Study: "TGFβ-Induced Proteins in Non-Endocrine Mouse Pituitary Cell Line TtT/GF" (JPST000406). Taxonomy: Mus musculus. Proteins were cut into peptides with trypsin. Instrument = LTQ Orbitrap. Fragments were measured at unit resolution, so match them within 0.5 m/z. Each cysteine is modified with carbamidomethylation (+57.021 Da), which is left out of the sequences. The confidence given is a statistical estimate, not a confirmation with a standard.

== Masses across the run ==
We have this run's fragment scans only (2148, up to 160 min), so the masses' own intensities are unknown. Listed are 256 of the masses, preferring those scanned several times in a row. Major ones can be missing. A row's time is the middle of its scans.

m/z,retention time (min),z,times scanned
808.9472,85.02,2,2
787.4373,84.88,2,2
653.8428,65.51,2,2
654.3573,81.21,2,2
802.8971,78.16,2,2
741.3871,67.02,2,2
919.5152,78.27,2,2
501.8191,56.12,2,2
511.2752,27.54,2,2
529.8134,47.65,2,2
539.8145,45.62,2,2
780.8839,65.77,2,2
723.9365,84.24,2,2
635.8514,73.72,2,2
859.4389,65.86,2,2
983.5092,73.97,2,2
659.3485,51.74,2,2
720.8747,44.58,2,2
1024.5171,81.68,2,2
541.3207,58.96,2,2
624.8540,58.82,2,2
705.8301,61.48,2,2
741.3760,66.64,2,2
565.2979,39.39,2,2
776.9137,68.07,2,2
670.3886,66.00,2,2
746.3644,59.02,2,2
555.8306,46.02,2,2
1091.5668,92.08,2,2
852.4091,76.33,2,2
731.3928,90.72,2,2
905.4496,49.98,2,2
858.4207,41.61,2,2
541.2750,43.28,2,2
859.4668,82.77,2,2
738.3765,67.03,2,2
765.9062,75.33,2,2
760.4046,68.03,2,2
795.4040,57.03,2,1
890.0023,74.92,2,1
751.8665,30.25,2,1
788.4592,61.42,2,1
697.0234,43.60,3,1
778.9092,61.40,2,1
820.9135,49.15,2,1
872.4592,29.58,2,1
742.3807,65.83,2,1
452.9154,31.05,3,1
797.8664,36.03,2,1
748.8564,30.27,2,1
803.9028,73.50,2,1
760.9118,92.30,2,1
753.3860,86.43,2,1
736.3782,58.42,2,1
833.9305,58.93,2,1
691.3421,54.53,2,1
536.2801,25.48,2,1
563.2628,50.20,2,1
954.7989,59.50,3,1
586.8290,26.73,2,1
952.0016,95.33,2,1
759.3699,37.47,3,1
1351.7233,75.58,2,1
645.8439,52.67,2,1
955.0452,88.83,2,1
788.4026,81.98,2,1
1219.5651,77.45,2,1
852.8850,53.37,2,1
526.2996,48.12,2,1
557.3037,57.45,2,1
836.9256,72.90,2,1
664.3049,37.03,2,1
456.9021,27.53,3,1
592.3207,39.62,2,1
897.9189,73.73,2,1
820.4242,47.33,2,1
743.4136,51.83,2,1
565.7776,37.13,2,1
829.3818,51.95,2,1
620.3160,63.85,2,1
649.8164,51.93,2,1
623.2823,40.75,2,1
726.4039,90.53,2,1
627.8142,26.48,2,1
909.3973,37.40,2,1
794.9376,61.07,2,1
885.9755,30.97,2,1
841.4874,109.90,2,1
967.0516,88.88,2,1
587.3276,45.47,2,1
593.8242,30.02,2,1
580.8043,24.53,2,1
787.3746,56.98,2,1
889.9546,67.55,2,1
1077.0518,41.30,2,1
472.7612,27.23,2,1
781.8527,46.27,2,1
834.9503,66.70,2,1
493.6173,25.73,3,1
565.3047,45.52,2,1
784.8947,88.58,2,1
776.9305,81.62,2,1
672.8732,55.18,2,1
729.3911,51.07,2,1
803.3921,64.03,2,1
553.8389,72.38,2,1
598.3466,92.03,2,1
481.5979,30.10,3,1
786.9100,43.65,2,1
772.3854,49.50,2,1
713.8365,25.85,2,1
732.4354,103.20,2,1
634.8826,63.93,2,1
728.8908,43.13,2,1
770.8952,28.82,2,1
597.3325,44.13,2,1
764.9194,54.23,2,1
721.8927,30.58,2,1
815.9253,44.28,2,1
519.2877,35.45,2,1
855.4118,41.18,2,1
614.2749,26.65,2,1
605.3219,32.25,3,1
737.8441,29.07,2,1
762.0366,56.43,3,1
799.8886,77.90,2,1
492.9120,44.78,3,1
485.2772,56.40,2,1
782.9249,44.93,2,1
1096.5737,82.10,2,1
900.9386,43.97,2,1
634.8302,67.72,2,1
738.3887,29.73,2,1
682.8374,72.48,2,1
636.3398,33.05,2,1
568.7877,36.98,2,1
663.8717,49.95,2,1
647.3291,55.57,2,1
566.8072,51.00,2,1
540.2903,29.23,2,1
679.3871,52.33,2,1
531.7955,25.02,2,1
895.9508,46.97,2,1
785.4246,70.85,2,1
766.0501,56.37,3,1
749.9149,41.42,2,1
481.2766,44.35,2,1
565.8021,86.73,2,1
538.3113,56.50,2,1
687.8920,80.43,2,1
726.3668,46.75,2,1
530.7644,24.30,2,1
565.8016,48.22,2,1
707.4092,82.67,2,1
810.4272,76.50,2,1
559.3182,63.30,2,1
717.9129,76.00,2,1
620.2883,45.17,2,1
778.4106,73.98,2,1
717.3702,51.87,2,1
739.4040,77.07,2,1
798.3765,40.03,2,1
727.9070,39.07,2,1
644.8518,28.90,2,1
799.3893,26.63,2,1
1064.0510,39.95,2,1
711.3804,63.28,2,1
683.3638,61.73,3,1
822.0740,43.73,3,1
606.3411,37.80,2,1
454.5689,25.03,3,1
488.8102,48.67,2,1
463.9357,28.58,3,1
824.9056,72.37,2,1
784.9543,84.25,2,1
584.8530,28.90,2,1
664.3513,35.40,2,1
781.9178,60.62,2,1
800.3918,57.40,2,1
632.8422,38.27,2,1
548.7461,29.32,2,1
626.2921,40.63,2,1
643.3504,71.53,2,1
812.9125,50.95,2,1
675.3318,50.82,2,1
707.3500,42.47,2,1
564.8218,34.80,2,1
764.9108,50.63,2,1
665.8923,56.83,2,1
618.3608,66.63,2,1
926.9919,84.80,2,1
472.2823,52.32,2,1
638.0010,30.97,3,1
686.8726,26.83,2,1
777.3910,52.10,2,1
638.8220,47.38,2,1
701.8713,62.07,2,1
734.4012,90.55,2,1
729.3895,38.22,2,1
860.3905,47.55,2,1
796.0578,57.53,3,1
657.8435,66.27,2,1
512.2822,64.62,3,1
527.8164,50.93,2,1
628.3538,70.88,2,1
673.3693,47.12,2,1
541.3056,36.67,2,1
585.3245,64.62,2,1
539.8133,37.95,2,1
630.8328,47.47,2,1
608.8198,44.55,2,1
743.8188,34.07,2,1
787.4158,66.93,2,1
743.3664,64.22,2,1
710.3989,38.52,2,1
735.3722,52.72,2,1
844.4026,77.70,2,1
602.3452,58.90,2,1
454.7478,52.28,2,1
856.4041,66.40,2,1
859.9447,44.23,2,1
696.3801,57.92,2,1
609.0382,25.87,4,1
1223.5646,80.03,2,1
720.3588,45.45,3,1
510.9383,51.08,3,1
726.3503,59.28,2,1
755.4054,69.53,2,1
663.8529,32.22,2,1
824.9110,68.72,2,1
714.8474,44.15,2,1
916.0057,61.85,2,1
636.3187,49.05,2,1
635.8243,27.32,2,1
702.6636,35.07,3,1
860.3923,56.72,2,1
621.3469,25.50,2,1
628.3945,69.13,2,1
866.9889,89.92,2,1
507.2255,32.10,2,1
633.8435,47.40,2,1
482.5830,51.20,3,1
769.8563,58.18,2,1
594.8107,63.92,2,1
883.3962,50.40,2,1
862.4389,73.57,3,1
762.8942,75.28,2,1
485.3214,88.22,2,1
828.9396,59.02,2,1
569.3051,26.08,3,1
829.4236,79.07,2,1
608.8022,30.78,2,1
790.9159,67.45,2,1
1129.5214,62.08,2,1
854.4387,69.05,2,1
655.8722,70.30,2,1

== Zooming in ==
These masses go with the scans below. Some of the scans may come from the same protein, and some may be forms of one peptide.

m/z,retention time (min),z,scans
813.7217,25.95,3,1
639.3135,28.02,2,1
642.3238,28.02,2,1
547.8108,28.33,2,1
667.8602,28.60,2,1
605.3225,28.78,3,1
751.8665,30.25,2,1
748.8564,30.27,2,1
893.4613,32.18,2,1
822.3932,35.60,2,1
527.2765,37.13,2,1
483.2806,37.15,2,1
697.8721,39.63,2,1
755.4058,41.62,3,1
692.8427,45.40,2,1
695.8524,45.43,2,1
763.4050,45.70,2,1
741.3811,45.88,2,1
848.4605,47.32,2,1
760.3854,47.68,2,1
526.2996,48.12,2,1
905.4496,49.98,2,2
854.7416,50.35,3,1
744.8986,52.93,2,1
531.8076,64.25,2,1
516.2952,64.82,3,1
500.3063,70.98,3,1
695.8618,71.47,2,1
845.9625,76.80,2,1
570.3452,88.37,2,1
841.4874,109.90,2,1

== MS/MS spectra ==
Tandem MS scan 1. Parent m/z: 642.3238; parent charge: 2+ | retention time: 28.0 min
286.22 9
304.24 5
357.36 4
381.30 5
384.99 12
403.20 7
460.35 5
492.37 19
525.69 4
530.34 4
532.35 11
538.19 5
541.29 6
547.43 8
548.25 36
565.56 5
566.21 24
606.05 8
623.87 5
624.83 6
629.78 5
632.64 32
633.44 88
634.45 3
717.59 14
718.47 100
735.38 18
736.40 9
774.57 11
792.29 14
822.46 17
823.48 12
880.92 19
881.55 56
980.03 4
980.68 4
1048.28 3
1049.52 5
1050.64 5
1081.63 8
Marked peaks:
y4 492.37
y6 718.47
y7 881.55
y8 980.68
y9 1081.63
y9^2+ 541.29
b3 304.24
b4 403.20
b5 566.21
b7 792.29
y9-18^2+ 532.35
b3-18 286.22
b5-18 548.25
b7-18 774.57
parent-18^2+ 633.44
Peptide matches:
1) MATVYPEPQNK[Label:13C(6)] (confident, 99%)

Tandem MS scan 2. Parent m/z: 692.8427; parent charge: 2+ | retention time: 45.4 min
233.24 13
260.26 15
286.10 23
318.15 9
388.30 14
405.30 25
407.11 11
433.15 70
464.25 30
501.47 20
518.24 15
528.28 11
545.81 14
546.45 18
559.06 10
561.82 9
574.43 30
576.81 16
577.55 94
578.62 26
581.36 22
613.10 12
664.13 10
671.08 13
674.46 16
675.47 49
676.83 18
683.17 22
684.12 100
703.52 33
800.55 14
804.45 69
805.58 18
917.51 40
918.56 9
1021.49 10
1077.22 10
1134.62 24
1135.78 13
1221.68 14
Marked peaks:
y2 260.26
y5 574.43
y6 703.52
y7 804.45
y8 917.51
y10 1134.62
y11 1221.68
b5 581.36
b2-18 233.24
parent-18^2+ 684.12
y7 13C 805.58
y8 13C 918.56
y10 13C 1135.78
Peptide matches:
1) YSGCLTESNLIK (confident, 99%)

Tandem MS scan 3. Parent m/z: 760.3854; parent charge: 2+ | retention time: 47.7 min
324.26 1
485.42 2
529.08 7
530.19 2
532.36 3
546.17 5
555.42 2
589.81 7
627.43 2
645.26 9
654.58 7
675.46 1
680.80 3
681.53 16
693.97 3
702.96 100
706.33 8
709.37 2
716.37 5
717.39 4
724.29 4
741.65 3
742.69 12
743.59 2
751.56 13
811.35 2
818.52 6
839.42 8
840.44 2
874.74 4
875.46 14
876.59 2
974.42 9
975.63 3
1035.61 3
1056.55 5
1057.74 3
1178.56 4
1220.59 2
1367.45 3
Marked peaks:
y6 681.53
y7 818.52
y8 875.46
y9 974.42
y11 1178.56
y11^2+ 589.81
y12^2+ 654.58
y13^2+ 702.96
b5 546.17
b6 645.26
b8 839.42
b10 1035.61
b12 1220.59
b13 1367.45
y13-18^2+ 693.97
a8 811.35
parent-18^2+ 751.56
b8 13C 840.44
y8 13C 876.59
Peptide matches:
1) DPEGFVGHPVNAFK[Label:13C(6)] (confident, 99%)

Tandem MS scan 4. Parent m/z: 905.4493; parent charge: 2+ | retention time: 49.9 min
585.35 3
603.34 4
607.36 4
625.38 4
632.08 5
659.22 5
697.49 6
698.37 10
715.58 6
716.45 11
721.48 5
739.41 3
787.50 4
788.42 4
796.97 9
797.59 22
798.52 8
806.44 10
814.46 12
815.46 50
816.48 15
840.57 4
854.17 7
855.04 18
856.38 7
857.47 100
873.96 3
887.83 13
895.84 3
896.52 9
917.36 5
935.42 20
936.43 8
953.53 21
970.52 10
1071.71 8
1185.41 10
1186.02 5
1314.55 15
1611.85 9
Marked peaks:
y6 857.47
y7 970.52
y8 1071.71
y9 1185.41
y10 1314.55
y13 1611.85
y13^2+ 806.44
y14^2+ 855.04
b6 625.38
b7 739.41
b8 840.57
b9 953.53
y13-18^2+ 797.59
b6-18 607.36
b7-18 721.48
b9-18 935.42
parent-18^2+ 896.52
b9-18 13C 936.43
Peptide matches:
1) TPPSLENTLPQCYQR[Label:13C(6)] (confident, 99%)

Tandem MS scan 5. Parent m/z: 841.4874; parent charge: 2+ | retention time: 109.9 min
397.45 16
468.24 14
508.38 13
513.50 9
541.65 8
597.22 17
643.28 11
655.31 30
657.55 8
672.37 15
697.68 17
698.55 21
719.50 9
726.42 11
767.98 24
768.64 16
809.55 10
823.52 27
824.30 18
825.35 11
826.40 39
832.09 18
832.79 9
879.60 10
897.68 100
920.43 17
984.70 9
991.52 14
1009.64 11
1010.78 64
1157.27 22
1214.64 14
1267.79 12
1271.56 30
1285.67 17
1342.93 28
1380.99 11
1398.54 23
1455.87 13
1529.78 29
Marked peaks:
y3 397.45
y4 468.24
y5 597.22
y6 698.55
y7 826.40
y8 897.68
y9 1010.78
y11 1271.56
y13 1455.87
b6 672.37
b9 984.70
b11 1214.64
b12 1285.67
b13 1398.54
b14 1529.78
y13-18^2+ 719.50
b5-17 508.38
b6-17 655.31
b12-18 1267.79
parent-18^2+ 832.79
Peptide matches:
1) ILLANFLAQTEALMK[Label:13C(6)] (confident, 99%)

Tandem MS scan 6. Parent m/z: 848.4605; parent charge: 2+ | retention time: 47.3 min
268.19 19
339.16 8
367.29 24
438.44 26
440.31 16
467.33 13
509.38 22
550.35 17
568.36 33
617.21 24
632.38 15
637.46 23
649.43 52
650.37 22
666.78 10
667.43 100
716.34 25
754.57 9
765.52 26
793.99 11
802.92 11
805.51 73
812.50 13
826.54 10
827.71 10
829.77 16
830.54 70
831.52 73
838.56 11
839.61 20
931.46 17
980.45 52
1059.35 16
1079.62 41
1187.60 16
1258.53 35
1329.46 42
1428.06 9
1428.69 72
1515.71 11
Marked peaks:
y2 268.19
y3 367.29
y4 438.44
y5 509.38
y6 637.46
y7 765.52
y9 980.45
y10 1079.62
b5 617.21
b6 716.34
b8 931.46
b9 1059.35
b10 1187.60
b11 1258.53
b12 1329.46
b13 1428.69
b14 1515.71
b7-18 826.54
parent-18^2+ 839.61
Peptide matches:
1) FIQEVVQSQQAAVSR[Label:13C(6)] (confident, 99%)

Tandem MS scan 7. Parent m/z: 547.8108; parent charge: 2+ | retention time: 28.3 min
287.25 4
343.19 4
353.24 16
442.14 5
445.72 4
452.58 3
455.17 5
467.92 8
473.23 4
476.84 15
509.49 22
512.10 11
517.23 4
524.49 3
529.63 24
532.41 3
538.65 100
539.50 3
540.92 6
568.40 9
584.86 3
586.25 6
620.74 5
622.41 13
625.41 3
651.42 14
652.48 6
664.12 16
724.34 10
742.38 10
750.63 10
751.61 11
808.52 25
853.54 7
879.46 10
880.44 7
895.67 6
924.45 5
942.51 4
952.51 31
Marked peaks:
y3 353.24
y5 509.49
y6 622.41
y7 751.61
y8 808.52
y9 895.67
y10 952.51
y10^2+ 476.84
b4 287.25
b6 473.23
b7 586.25
b9 742.38
b11 942.51
b6-18 455.17
b7-18 568.40
b8-18 625.41
b9-18 724.34
b11-18 924.45
parent-18^2+ 538.65
Peptide matches:
1) AAGSGELGVTVK[Label:13C(6)] (confident, 99%)

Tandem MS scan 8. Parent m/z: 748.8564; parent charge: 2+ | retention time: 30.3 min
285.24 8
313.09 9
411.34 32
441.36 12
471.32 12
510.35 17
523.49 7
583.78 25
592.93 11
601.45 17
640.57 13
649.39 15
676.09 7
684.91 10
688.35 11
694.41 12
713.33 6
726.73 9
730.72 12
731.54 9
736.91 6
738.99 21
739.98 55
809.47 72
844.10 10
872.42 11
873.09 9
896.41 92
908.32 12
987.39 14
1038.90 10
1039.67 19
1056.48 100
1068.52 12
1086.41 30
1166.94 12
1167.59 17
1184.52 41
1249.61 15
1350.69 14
Marked peaks:
y3 411.34
y4 510.35
y7 809.47
y8 896.41
y9 1056.48
y10 1184.52
y10^2+ 592.93
y11^2+ 649.39
y12^2+ 684.91
y13^2+ 713.33
b4 313.09
b5 441.36
b6 601.45
b7 688.35
b9 872.42
b10 987.39
b11 1086.41
b12 1249.61
b13 1350.69
y6-18 694.41
y10-17 1167.59
y11-18^2+ 640.57
y12-18^2+ 676.09
b11-18 1068.52
a4 285.24
parent-18^2+ 739.98
Peptide matches:
1) AGALQCSPSDVYTK (confident, 99%)

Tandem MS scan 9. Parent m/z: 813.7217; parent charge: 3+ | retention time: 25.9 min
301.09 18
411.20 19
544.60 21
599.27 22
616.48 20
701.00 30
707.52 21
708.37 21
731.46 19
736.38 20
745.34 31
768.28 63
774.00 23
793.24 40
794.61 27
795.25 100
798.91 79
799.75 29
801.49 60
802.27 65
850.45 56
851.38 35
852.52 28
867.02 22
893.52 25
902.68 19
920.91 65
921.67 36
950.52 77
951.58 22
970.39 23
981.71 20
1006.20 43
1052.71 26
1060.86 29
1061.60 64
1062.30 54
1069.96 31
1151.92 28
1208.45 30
Marked peaks:
y7 707.52
y9 893.52
y10 950.52
y11^2+ 544.60
y13^2+ 616.48
y17^2+ 795.25
y19^2+ 920.91
y20^2+ 970.39
y21^2+ 1006.20
y22^2+ 1069.96
y23^2+ 1151.92
y23^3+ 768.28
b2 301.09
b5 599.27
b6 736.38
b11 1208.45
b14^2+ 745.34
b15^2+ 774.00
b16^2+ 802.27
b17^2+ 867.02
b18^2+ 902.68
b3-18 or y13^3+ 411.20
y10 13C 951.58
Peptide matches:
1) HYQAVHDAGNDSGHGGEAGLALTR[Label:13C(6)] (confident, 99%)

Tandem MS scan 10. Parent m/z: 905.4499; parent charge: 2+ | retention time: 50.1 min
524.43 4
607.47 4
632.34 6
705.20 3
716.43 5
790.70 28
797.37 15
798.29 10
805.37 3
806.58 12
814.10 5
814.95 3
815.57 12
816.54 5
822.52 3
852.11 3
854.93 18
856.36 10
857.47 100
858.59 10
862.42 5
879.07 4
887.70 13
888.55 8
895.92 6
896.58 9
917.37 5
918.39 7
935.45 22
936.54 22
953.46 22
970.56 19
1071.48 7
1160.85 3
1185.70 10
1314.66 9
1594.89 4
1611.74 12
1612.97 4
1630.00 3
The same precursor as scan 4 and at about the same time. The peaks in common include scan 4's b9, y6, y7, y8, y9, y10, y13^2+ and y14^2+.
Marked peaks:
y4 632.34
y6 857.47
y7 970.56
y8 1071.48
y9 1185.70
y10 1314.66
y13^2+ 806.58
y14^2+ 854.93
b9 953.46
b14 1630.00
y13-17 1594.89
y13-18^2+ 797.37
b6-18 607.47
b8-18 822.52
b9-18 935.45
b9-17 936.54
y13 or b14-18 1611.74
parent-18^2+ 896.58
y6 13C 858.59
Peptide matches:
1) TPPSLENTLPQCYQR[Label:13C(6)] (confident, 99%)

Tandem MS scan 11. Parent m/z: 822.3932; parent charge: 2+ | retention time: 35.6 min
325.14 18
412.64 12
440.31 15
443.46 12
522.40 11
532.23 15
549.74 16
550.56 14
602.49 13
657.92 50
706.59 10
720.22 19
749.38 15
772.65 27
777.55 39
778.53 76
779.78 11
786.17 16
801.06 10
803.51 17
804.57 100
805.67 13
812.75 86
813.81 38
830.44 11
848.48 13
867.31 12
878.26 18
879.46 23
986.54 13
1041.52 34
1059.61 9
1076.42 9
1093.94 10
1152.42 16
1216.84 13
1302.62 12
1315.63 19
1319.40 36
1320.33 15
Marked peaks:
y3 325.14
y4 440.31
y7 778.53
y8 879.46
y12^2+ 657.92
b10 1076.42
b12 1319.40
b5-18 532.23
b8-18 848.48
b10-17 1059.61
b12-17 1302.62
b12 13C 1320.33
Peptide matches:
1) TPMYGSQTPLQDGSR[Label:13C(6)] (confident, 99%)

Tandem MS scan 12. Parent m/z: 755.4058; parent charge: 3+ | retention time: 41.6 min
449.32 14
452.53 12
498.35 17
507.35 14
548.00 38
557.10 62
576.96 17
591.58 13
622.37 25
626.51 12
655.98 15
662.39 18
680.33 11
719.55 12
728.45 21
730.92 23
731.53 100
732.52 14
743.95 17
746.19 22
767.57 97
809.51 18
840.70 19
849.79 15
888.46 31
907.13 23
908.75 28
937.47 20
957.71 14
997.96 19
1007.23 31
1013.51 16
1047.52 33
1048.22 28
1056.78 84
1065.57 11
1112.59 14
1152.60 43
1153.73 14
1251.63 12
Marked peaks:
y6 680.33
y7 809.51
y8 937.47
y9 1065.57
y10 1152.60
y10^2+ 576.96
y11 1251.63
y11^2+ 626.51
y14^2+ 767.57
y17^2+ 908.75
b5 449.32
b8 731.53
b11 1013.51
b11^2+ 507.35
b12 1112.59
b12^2+ 557.10
b15^2+ 728.45
b17^2+ 849.79
b18^2+ 907.13
b19^2+ 957.71
b20^2+ 1007.23
b21^2+ 1056.78
y6-18 662.39
b11-18^2+ 498.35
b12-18^2+ 548.00
b20-18^2+ 997.96
b21-18^2+ or y9-18 1047.52
b8 13C 732.52
y10 13C 1153.73
Peptide matches:
1) R[Label:13C(6)]GAGTPGQPGQVSQQELDTVVK[Label:13C(6)] (confident, 99%)

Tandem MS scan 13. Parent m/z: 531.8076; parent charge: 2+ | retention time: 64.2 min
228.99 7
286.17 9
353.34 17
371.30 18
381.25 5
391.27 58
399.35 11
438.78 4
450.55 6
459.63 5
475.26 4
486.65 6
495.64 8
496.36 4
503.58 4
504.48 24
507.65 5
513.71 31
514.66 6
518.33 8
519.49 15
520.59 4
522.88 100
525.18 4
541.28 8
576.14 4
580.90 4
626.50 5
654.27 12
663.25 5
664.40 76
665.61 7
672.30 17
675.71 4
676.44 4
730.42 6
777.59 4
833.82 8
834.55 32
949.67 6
Marked peaks:
y3 391.27
y4 504.48
y5 664.40
y6 777.59
y7 834.55
y8 949.67
y8^2+ 475.26
b2 228.99
b3 286.17
b4 399.35
b6 672.30
b4-18 381.25
b5-18 541.28
b6-18 654.27
a4 371.30
parent-18^2+ 522.88
Peptide matches:
1) LDGLCIPLR[Label:13C(6)] (confident, 99%)

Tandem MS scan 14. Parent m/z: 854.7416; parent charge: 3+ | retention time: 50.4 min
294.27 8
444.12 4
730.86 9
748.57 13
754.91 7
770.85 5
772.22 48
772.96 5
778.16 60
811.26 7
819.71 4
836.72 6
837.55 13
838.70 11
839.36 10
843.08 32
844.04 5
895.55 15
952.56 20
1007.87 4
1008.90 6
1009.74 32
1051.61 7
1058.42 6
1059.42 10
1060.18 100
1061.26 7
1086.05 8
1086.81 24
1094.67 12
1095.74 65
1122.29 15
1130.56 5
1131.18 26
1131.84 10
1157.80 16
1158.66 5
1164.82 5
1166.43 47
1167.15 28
Marked peaks:
y10 1060.18
y16^2+ 839.36
y17^2+ 895.55
y18^2+ 952.56
y19^2+ 1009.74
y21^2+ 1095.74
y23^2+ 1166.43
b5 444.12
b8 772.96
b17^2+ 836.72
b23-18^2+ 1131.84
y23^3+ or b16-18^2+ 778.16
y21-17^2+ or y21-18^2+ 1086.81
y22-17^2+ or y22-18^2+ 1122.29
y11 or y22^2+ 1131.18
y23-17^2+ or y23-18^2+ 1157.80
y10 13C 1061.26
Peptide matches:
1) MVAAATNNLCEAANAAVQGHASQEK[Label:13C(6)] (probable, 90%)

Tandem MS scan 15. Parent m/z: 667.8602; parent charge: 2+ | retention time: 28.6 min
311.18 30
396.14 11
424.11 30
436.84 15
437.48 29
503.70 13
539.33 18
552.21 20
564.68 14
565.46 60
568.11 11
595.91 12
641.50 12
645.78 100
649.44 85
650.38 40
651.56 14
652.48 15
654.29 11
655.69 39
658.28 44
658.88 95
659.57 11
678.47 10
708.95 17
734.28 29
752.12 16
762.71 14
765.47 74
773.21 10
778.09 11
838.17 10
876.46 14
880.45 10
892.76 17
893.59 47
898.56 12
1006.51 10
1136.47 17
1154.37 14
Marked peaks:
y3 437.48
y4 565.46
y5 678.47
y6 765.47
y7 893.59
y8 1006.51
y9^2+ 539.33
b8 898.56
y7-17 876.46
b3-18 311.18
b5-18 552.21
b8-18 880.45
parent-18^2+ 658.88
Peptide matches:
1) EQALQSLQQQR[Label:13C(6)] (confident, 99%)

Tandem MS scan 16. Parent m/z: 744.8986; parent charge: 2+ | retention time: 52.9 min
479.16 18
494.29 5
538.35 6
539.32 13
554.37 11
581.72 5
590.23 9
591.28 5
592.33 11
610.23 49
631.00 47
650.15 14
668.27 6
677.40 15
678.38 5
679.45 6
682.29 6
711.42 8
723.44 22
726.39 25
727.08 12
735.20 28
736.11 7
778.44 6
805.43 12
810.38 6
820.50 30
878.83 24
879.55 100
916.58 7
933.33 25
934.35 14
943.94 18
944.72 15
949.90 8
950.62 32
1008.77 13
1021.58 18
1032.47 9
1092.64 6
Marked peaks:
y7 711.42
y9 879.55
y10 950.62
y11 1021.58
y12 1092.64
y14^2+ 631.00
b6 539.32
b7 610.23
b9 778.44
b7-18 592.33
a8 679.45
Peptide matches:
1) DLPAAAAPAGPASFAR[Label:13C(6)] (probable, 90%)

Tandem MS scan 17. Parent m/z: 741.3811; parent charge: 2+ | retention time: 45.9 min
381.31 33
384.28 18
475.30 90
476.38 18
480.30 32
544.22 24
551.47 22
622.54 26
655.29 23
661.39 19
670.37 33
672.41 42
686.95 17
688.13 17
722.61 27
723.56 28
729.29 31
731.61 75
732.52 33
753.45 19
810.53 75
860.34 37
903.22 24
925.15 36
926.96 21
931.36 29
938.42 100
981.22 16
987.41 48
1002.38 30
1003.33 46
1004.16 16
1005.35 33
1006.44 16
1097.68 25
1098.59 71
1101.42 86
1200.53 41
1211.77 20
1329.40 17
Marked peaks:
y3 381.31
y4 480.30
y5 551.47
y6 622.54
y7 753.45
y8 810.53
y10 938.42
y11 1098.59
y12 1211.77
y13^2+ 670.37
b4 384.28
b5 544.22
b7 672.41
b8 729.29
b9 860.34
b10 931.36
b11 1002.38
b12 1101.42
b13 1200.53
b14 1329.40
y13-18^2+ 661.39
b7-17 655.29
Peptide matches:
1) AAQLCGAGMAAVVEK[Label:13C(6)] (confident, 99%)

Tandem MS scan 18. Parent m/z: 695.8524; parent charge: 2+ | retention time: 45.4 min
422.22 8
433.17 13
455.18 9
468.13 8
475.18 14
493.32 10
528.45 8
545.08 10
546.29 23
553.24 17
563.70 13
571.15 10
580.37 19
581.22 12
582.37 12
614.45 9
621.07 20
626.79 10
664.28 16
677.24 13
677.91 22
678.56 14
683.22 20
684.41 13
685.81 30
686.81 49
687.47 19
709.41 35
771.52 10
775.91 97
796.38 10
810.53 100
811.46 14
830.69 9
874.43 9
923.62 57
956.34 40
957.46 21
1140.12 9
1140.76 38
Compared with scan 2, the neutral mass is about 6.02 Da heavier. Shifted by that mass: that scan's y5 to 580.37, y6 to 709.41, y7 to 810.53, y8 to 923.62, y10 to 1140.76.
Marked peaks:
y4 493.32
y5 580.37
y6 709.41
y7 810.53
y8 923.62
y10 1140.76
y10^2+ 571.15
y11^2+ 614.45
b4 468.13
b6-18 664.28
a5 553.24
parent-18^2+ 686.81
Peptide matches:
1) YSGCLTESNLIK[Label:13C(6)] (confident, 99%)

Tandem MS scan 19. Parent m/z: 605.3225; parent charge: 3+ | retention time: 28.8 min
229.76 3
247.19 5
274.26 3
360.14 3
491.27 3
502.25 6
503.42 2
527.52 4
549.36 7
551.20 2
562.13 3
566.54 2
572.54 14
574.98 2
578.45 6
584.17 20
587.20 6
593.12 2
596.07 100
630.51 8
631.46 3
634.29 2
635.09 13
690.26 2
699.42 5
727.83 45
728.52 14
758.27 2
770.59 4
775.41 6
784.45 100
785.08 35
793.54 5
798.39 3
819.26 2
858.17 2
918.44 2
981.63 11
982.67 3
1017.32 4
Marked peaks:
y5 549.36
y7 770.59
y10^2+ 527.52
y11^2+ 584.17
y12^2+ 635.09
y13^2+ 699.42
y14^2+ 727.83
y15^2+ 784.45
y16^2+ 858.17
y16^3+ 572.54
b2 247.19
b3 360.14
Peptide matches:
1) VM[Oxidation]LGETNPADSK[Label:13C(6)]PGTIR[Label:13C(6)] (confident, 99%)

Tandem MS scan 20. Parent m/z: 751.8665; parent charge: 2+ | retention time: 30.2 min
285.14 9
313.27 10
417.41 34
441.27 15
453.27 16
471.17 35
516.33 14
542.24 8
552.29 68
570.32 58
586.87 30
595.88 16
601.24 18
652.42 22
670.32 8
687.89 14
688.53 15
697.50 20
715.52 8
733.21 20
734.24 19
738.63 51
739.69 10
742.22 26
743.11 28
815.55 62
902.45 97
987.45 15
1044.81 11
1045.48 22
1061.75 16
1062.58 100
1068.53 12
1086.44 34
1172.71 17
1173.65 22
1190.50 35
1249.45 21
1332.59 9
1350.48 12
Compared with scan 8, this peptide measures about 6.02 Da heavier. The peaks in common include that scan's b4, b5, b6, b10, b11, b12 and b13. Shifted by that mass: that scan's y3 to 417.41, y4 to 516.33, y7 to 815.55, y8 to 902.45, y9 to 1062.58.
Marked peaks:
y3 417.41
y4 516.33
y7 815.55
y8 902.45
y9 1062.58
y10 1190.50
y10^2+ 595.88
y11^2+ 652.42
y12^2+ 687.89
b4 313.27
b5 441.27
b6 601.24
b10 987.45
b11 1086.44
b12 1249.45
b13 1350.48
y9-17 1045.48
y10-18^2+ 586.87
b7-18 670.32
b11-18 1068.53
b13-18 1332.59
a4 285.14
parent-18^2+ 743.11
Peptide matches:
1) AGALQCSPSDVYTK[Label:13C(6)] (confident, 99%)

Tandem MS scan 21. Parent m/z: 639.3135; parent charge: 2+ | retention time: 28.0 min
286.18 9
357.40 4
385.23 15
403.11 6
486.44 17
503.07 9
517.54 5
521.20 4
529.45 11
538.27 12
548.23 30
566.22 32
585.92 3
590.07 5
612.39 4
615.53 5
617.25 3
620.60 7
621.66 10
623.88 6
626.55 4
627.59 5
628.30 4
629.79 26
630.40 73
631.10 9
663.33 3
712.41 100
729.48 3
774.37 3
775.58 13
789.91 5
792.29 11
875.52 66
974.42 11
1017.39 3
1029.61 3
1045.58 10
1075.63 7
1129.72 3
Compared with scan 1, the neutral mass is about 6.02 Da lighter. Shared peaks include that scan's b4, b5 and b7. Shifted by that mass: scan 1's y4 to 486.44, y6 to 712.41, y7 to 875.52, y8 to 974.42, y9 to 1075.63.
Marked peaks:
y4 486.44
y6 712.41
y7 875.52
y8 974.42
y9 1075.63
b4 403.11
b5 566.22
b6 663.33
b7 792.29
b9 1017.39
y9-18^2+ 529.45
b3-18 286.18
b4-18 385.23
b5-18 548.23
b7-18 774.37
y9^2+ or a5 538.27
parent-18^2+ 630.40
Peptide matches:
1) MATVYPEPQNK (confident, 99%)

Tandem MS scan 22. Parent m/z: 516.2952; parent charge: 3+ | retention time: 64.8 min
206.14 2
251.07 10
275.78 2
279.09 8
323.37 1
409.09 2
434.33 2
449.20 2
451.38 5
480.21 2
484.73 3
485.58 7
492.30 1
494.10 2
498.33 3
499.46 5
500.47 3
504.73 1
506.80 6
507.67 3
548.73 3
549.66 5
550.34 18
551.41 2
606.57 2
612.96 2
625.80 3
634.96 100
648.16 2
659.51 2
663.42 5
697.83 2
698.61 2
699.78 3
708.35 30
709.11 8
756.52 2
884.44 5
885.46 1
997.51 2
Marked peaks:
y4 451.38
y5 550.34
y6 663.42
y11^2+ 606.57
y12^2+ 634.96
y13^2+ 708.35
b2 279.09
b4 449.20
b8 884.44
b9 997.51
b9^2+ 499.46
b10^2+ 548.73
a2 251.07
y5 13C 551.41
b8 13C 885.46
Peptide matches:
1) MFGIDK[Label:13C(6)]DAIVQAVK[Label:13C(6)] (confident, 99%)

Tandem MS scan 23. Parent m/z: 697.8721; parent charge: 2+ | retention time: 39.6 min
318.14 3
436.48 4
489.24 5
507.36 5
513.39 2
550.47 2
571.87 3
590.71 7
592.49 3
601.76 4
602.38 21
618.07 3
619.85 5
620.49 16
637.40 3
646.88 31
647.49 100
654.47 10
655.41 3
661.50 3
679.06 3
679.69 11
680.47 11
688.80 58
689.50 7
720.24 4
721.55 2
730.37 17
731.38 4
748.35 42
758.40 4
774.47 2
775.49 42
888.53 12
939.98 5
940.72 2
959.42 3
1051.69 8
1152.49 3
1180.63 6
Marked peaks:
y4 436.48
y5 550.47
y6 647.49
y7 775.49
y8 888.53
y9 1051.69
y10 1180.63
b4 507.36
b5 620.49
b6 748.35
b8 959.42
y7-17 758.40
b4-18 489.24
b5-18 602.38
b6-18 730.37
a5 592.49
parent-18^2+ 688.80
Peptide matches:
1) TIEYLQPNPASR[Label:13C(6)] (confident, 99%)

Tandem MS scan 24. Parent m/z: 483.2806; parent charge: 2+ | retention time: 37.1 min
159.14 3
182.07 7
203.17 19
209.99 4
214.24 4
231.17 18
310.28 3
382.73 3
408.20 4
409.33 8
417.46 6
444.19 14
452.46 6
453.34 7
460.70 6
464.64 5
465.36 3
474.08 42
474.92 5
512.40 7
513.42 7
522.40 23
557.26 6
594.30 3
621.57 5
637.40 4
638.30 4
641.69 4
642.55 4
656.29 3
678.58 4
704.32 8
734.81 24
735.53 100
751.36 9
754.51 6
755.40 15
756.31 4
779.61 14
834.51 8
Marked peaks:
y2 310.28
y3 409.33
y4 522.40
y5 621.57
y6 678.58
y7 735.53
y8 834.51
b2 231.17
b5 444.19
b6 557.26
b7 656.29
a2 203.17
parent-18^2+ 474.08
Peptide matches:
1) MVGGVLVER[Label:13C(6)] (confident, 99%)

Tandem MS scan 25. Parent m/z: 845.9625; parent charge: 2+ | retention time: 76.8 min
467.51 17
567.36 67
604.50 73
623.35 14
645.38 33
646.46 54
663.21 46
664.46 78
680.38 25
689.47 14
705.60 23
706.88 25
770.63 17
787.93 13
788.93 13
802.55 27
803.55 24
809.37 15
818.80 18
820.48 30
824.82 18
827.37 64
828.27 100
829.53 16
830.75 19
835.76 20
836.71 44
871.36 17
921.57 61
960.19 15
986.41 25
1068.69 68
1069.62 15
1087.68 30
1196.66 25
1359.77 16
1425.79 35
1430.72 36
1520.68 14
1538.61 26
Marked peaks:
y5 604.50
y6 705.60
y7 820.48
y8 921.57
y9 1068.69
y10 1196.66
y11 1359.77
y11^2+ 680.38
y12 1430.72
b5 623.35
b6 770.63
b7 871.36
b8 986.41
b9 1087.68
b12 1425.79
b13 1538.61
y7-18 802.55
y12-18^2+ 706.88
b13-18 1520.68
parent-18^2+ 836.71
Peptide matches:
1) FIAYQFTDTPLQIK[Label:13C(6)] (confident, 99%)

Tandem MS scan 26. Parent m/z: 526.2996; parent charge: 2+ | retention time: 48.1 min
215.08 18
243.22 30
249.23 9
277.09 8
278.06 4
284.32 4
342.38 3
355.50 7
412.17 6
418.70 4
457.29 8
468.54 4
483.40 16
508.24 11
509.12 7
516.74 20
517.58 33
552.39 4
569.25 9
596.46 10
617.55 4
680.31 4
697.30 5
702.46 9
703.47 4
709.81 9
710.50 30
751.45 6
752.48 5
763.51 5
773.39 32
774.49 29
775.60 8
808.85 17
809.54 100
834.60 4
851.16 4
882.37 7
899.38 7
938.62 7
Marked peaks:
y2 284.32
y4 483.40
y5 596.46
y6 710.50
y7 809.54
y8 938.62
b2 243.22
b3 342.38
b5-17 552.39
b7-17 751.45
parent-18^2+ 517.58
Peptide matches:
1) LEVNLQAMK[Label:13C(6)] (confident, 99%)

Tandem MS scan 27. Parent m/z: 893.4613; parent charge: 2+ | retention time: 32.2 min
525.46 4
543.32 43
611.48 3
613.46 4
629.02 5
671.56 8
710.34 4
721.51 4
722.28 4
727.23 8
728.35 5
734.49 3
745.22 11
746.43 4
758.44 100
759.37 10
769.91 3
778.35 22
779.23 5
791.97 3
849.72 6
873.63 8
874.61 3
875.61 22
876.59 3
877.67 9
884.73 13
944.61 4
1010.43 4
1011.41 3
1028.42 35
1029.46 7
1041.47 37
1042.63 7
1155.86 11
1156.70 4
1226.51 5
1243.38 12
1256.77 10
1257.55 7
Marked peaks:
y5 543.32
y6 671.56
y7 758.44
y8 873.63
y9 944.61
y10 1041.47
y11 1155.86
y12 1256.77
y12^2+ 629.02
y15^2+ 778.35
b7 745.22
b10 1028.42
b12 1243.38
b7-18 727.23
b10-18 1010.43
b12-17 1226.51
parent-18^2+ 884.73
y7 13C 759.37
y8 13C 874.61
b10 13C 1029.46
y10 13C 1042.63
y11 13C 1156.70
Peptide matches:
1) VMLGETNPADSKPGTIR (confident, 99%)

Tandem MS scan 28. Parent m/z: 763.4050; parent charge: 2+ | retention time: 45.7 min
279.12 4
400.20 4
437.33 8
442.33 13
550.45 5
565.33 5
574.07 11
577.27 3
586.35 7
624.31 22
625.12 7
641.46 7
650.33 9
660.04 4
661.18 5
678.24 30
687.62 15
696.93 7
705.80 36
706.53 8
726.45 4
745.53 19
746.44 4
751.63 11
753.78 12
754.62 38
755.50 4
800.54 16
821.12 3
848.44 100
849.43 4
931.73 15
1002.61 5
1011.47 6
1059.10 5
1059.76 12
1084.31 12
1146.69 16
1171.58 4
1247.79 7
Marked peaks:
y5 586.35
y6 687.62
y7 800.54
y8 931.73
y9 1002.61
y10 1059.76
y11 1146.69
y11^2+ 574.07
y12 1247.79
y12^2+ 624.31
y13^2+ 705.80
b2 279.12
b7 726.45
y13-18^2+ 696.93
b6-18 577.27
parent-18^2+ 754.62
Peptide matches:
1) DYTSGAMLTGELK[Label:13C(6)]K[Label:13C(6)] (confident, 99%)

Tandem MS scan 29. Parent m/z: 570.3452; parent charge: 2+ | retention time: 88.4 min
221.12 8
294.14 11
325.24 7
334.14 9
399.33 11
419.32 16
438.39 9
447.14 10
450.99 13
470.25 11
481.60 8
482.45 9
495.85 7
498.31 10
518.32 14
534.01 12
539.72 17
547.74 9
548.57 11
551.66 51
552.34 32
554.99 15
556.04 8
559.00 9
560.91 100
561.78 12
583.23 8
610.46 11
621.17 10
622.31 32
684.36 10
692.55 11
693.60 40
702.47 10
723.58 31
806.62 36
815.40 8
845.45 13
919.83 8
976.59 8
Marked peaks:
y3 325.24
y4 438.39
y5 551.66
y6 622.31
y7 693.60
y8 806.62
y9 919.83
y10 976.59
b2 221.12
b3 334.14
b4 447.14
b5 518.32
b7 702.47
b8 815.40
b7-18 684.36
a4 419.32
parent-18^2+ 560.91
Peptide matches:
1) YGLLAAILGDK[Label:13C(6)] (probable, 90%)

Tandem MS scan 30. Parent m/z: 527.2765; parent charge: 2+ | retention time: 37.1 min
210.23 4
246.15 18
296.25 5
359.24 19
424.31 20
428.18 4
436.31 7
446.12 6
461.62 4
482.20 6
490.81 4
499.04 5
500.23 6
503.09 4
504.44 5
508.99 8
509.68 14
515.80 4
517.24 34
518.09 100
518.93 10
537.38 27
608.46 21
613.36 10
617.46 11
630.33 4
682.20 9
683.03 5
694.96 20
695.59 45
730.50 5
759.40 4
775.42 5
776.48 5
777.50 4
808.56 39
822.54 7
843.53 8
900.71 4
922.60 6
Marked peaks:
y2 296.25
y3 424.31
y4 537.38
y5 608.46
y6 695.59
y7 808.56
y8 922.60
b2 246.15
b3 359.24
b4 446.12
b5 517.24
b6 630.33
b4-18 428.18
b5-17 500.23
b6-17 613.36
a7 730.50
parent-18^2+ 518.09
Peptide matches:
1) MNLSAIQDR[Label:13C(6)] (confident, 99%)

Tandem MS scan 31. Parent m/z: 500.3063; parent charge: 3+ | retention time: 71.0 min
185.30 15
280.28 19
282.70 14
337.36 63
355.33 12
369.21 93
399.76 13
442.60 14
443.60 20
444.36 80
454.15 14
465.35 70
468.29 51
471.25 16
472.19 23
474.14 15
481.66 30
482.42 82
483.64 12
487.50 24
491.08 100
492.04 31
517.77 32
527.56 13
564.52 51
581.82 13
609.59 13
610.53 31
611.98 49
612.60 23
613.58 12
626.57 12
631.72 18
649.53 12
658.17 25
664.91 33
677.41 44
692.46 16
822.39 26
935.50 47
Marked peaks:
y2 280.28
y3 337.36
y4 465.35
y5 564.52
y5^2+ 282.70
y6 677.41
y8^2+ 444.36
y12^2+ 664.91
b6 612.60
b7^2+ 355.33
b8 822.39
b9 935.50
b9^2+ 468.29
b10^2+ 517.77
b11^2+ 581.82
b12^2+ 610.53
a5 471.25
b6 13C 613.58
Peptide matches:
1) AVAEQIPLLVQGVR[Label:13C(6)] (confident, 99%)

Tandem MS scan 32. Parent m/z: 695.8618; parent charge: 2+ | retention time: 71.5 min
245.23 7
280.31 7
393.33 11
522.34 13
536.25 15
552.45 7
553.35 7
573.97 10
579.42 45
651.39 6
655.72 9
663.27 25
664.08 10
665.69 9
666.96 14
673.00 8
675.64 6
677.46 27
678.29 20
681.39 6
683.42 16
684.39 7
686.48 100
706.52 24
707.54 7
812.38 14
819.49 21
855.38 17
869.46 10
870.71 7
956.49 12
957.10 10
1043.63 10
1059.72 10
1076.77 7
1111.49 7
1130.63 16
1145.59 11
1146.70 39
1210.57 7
Marked peaks:
y2 280.31
y3 393.33
y4 522.34
y5 579.42
y9 1059.72
y10 1146.70
y10^2+ 573.97
b2 245.23
b5 536.25
b7 812.38
b8 869.46
b10 1111.49
b11 1210.57
b6-18 681.39
parent-18^2+ 686.48
Peptide matches:
1) MISGM[Oxidation]YLGEIVR[Label:13C(6)] (probable, 95%)

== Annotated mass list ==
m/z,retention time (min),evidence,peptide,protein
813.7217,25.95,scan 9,HYQAVHDAGNDSGHGGEAGLALTR[Label:13C(6)],Eea1
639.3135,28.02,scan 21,MATVYPEPQNK,Me1
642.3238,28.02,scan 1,MATVYPEPQNK[Label:13C(6)],Me1
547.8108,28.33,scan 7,AAGSGELGVTVK[Label:13C(6)],Flnb
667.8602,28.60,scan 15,EQALQSLQQQR[Label:13C(6)],Eea1
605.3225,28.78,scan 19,VM[Oxidation]LGETNPADSK[Label:13C(6)]PGTIR[Label:13C(6)],Nme2 (or a close relative)
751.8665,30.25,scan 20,AGALQCSPSDVYTK[Label:13C(6)],Tln1
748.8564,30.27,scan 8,AGALQCSPSDVYTK,Tln1
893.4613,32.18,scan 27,VMLGETNPADSKPGTIR,Nme2 (or a close relative)
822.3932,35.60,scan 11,TPMYGSQTPLQDGSR[Label:13C(6)],Supt5h
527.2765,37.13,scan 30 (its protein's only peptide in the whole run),MNLSAIQDR[Label:13C(6)],Arl8a (or a close relative) (rests on one peptide)
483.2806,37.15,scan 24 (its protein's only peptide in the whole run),MVGGVLVER[Label:13C(6)],Pfdn2 (rests on one peptide)
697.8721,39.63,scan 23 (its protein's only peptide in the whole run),TIEYLQPNPASR[Label:13C(6)],Sh3gl1 (or a close relative) (rests on one peptide)
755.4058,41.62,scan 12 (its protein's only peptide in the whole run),R[Label:13C(6)]GAGTPGQPGQVSQQELDTVVK[Label:13C(6)],Lman1 (rests on one peptide)
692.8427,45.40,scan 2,YSGCLTESNLIK,Tgm2
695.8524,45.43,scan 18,YSGCLTESNLIK[Label:13C(6)],Tgm2
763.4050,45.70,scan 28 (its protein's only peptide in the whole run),DYTSGAMLTGELK[Label:13C(6)]K[Label:13C(6)],Wars1 (rests on one peptide)
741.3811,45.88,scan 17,AAQLCGAGMAAVVEK[Label:13C(6)],Hk1
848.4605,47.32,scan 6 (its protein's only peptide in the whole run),FIQEVVQSQQAAVSR[Label:13C(6)],Arhgef1 (rests on one peptide)
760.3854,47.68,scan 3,DPEGFVGHPVNAFK[Label:13C(6)],P4ha1
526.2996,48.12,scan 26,LEVNLQAMK[Label:13C(6)],Myh9
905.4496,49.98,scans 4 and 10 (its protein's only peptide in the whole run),TPPSLENTLPQCYQR[Label:13C(6)],Slc30a7 (rests on one peptide)
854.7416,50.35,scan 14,MVAAATNNLCEAANAAVQGHASQEK[Label:13C(6)],Tln1
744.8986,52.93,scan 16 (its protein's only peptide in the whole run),DLPAAAAPAGPASFAR[Label:13C(6)],Pgls (rests on one peptide)
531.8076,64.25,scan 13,LDGLCIPLR[Label:13C(6)],Lrp1
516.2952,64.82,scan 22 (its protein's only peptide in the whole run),MFGIDK[Label:13C(6)]DAIVQAVK[Label:13C(6)],Tkt (rests on one peptide)
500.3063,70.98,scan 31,AVAEQIPLLVQGVR[Label:13C(6)],Tln1
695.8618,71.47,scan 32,MISGM[Oxidation]YLGEIVR[Label:13C(6)],Hk1 (or a close relative)
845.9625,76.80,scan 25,FIAYQFTDTPLQIK[Label:13C(6)],Supt5h
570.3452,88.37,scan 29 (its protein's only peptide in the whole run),YGLLAAILGDK[Label:13C(6)],Ndufa10 (rests on one peptide)
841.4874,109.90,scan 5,ILLANFLAQTEALMK[Label:13C(6)],Gpi

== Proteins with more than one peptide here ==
- Scans 8, 14, 20 and 31: 3 peptides of Talin-1 (Tln1, P26039). These scans cover residues 958-971, 1934-1947 and 2399-2423 of its 2541 residues.
- Scans 9 and 15: 2 peptides of Early endosome antigen 1 (Eea1, Q8BL66). These scans cover residues 59-82 and 747-757 of its 1411 residues.
- Scans 11 and 25: 2 peptides of Transcription elongation factor SPT5 (Supt5h, O55201). These scans cover residues 198-211 and 778-792 of its 1082 residues.
- Scans 17 and 32: 2 peptides of Hexokinase-1 (Hk1, P17710). These scans cover residues 800-811 and 886-900 of its 974 residues. 1 of the peptides could also come from a close relative.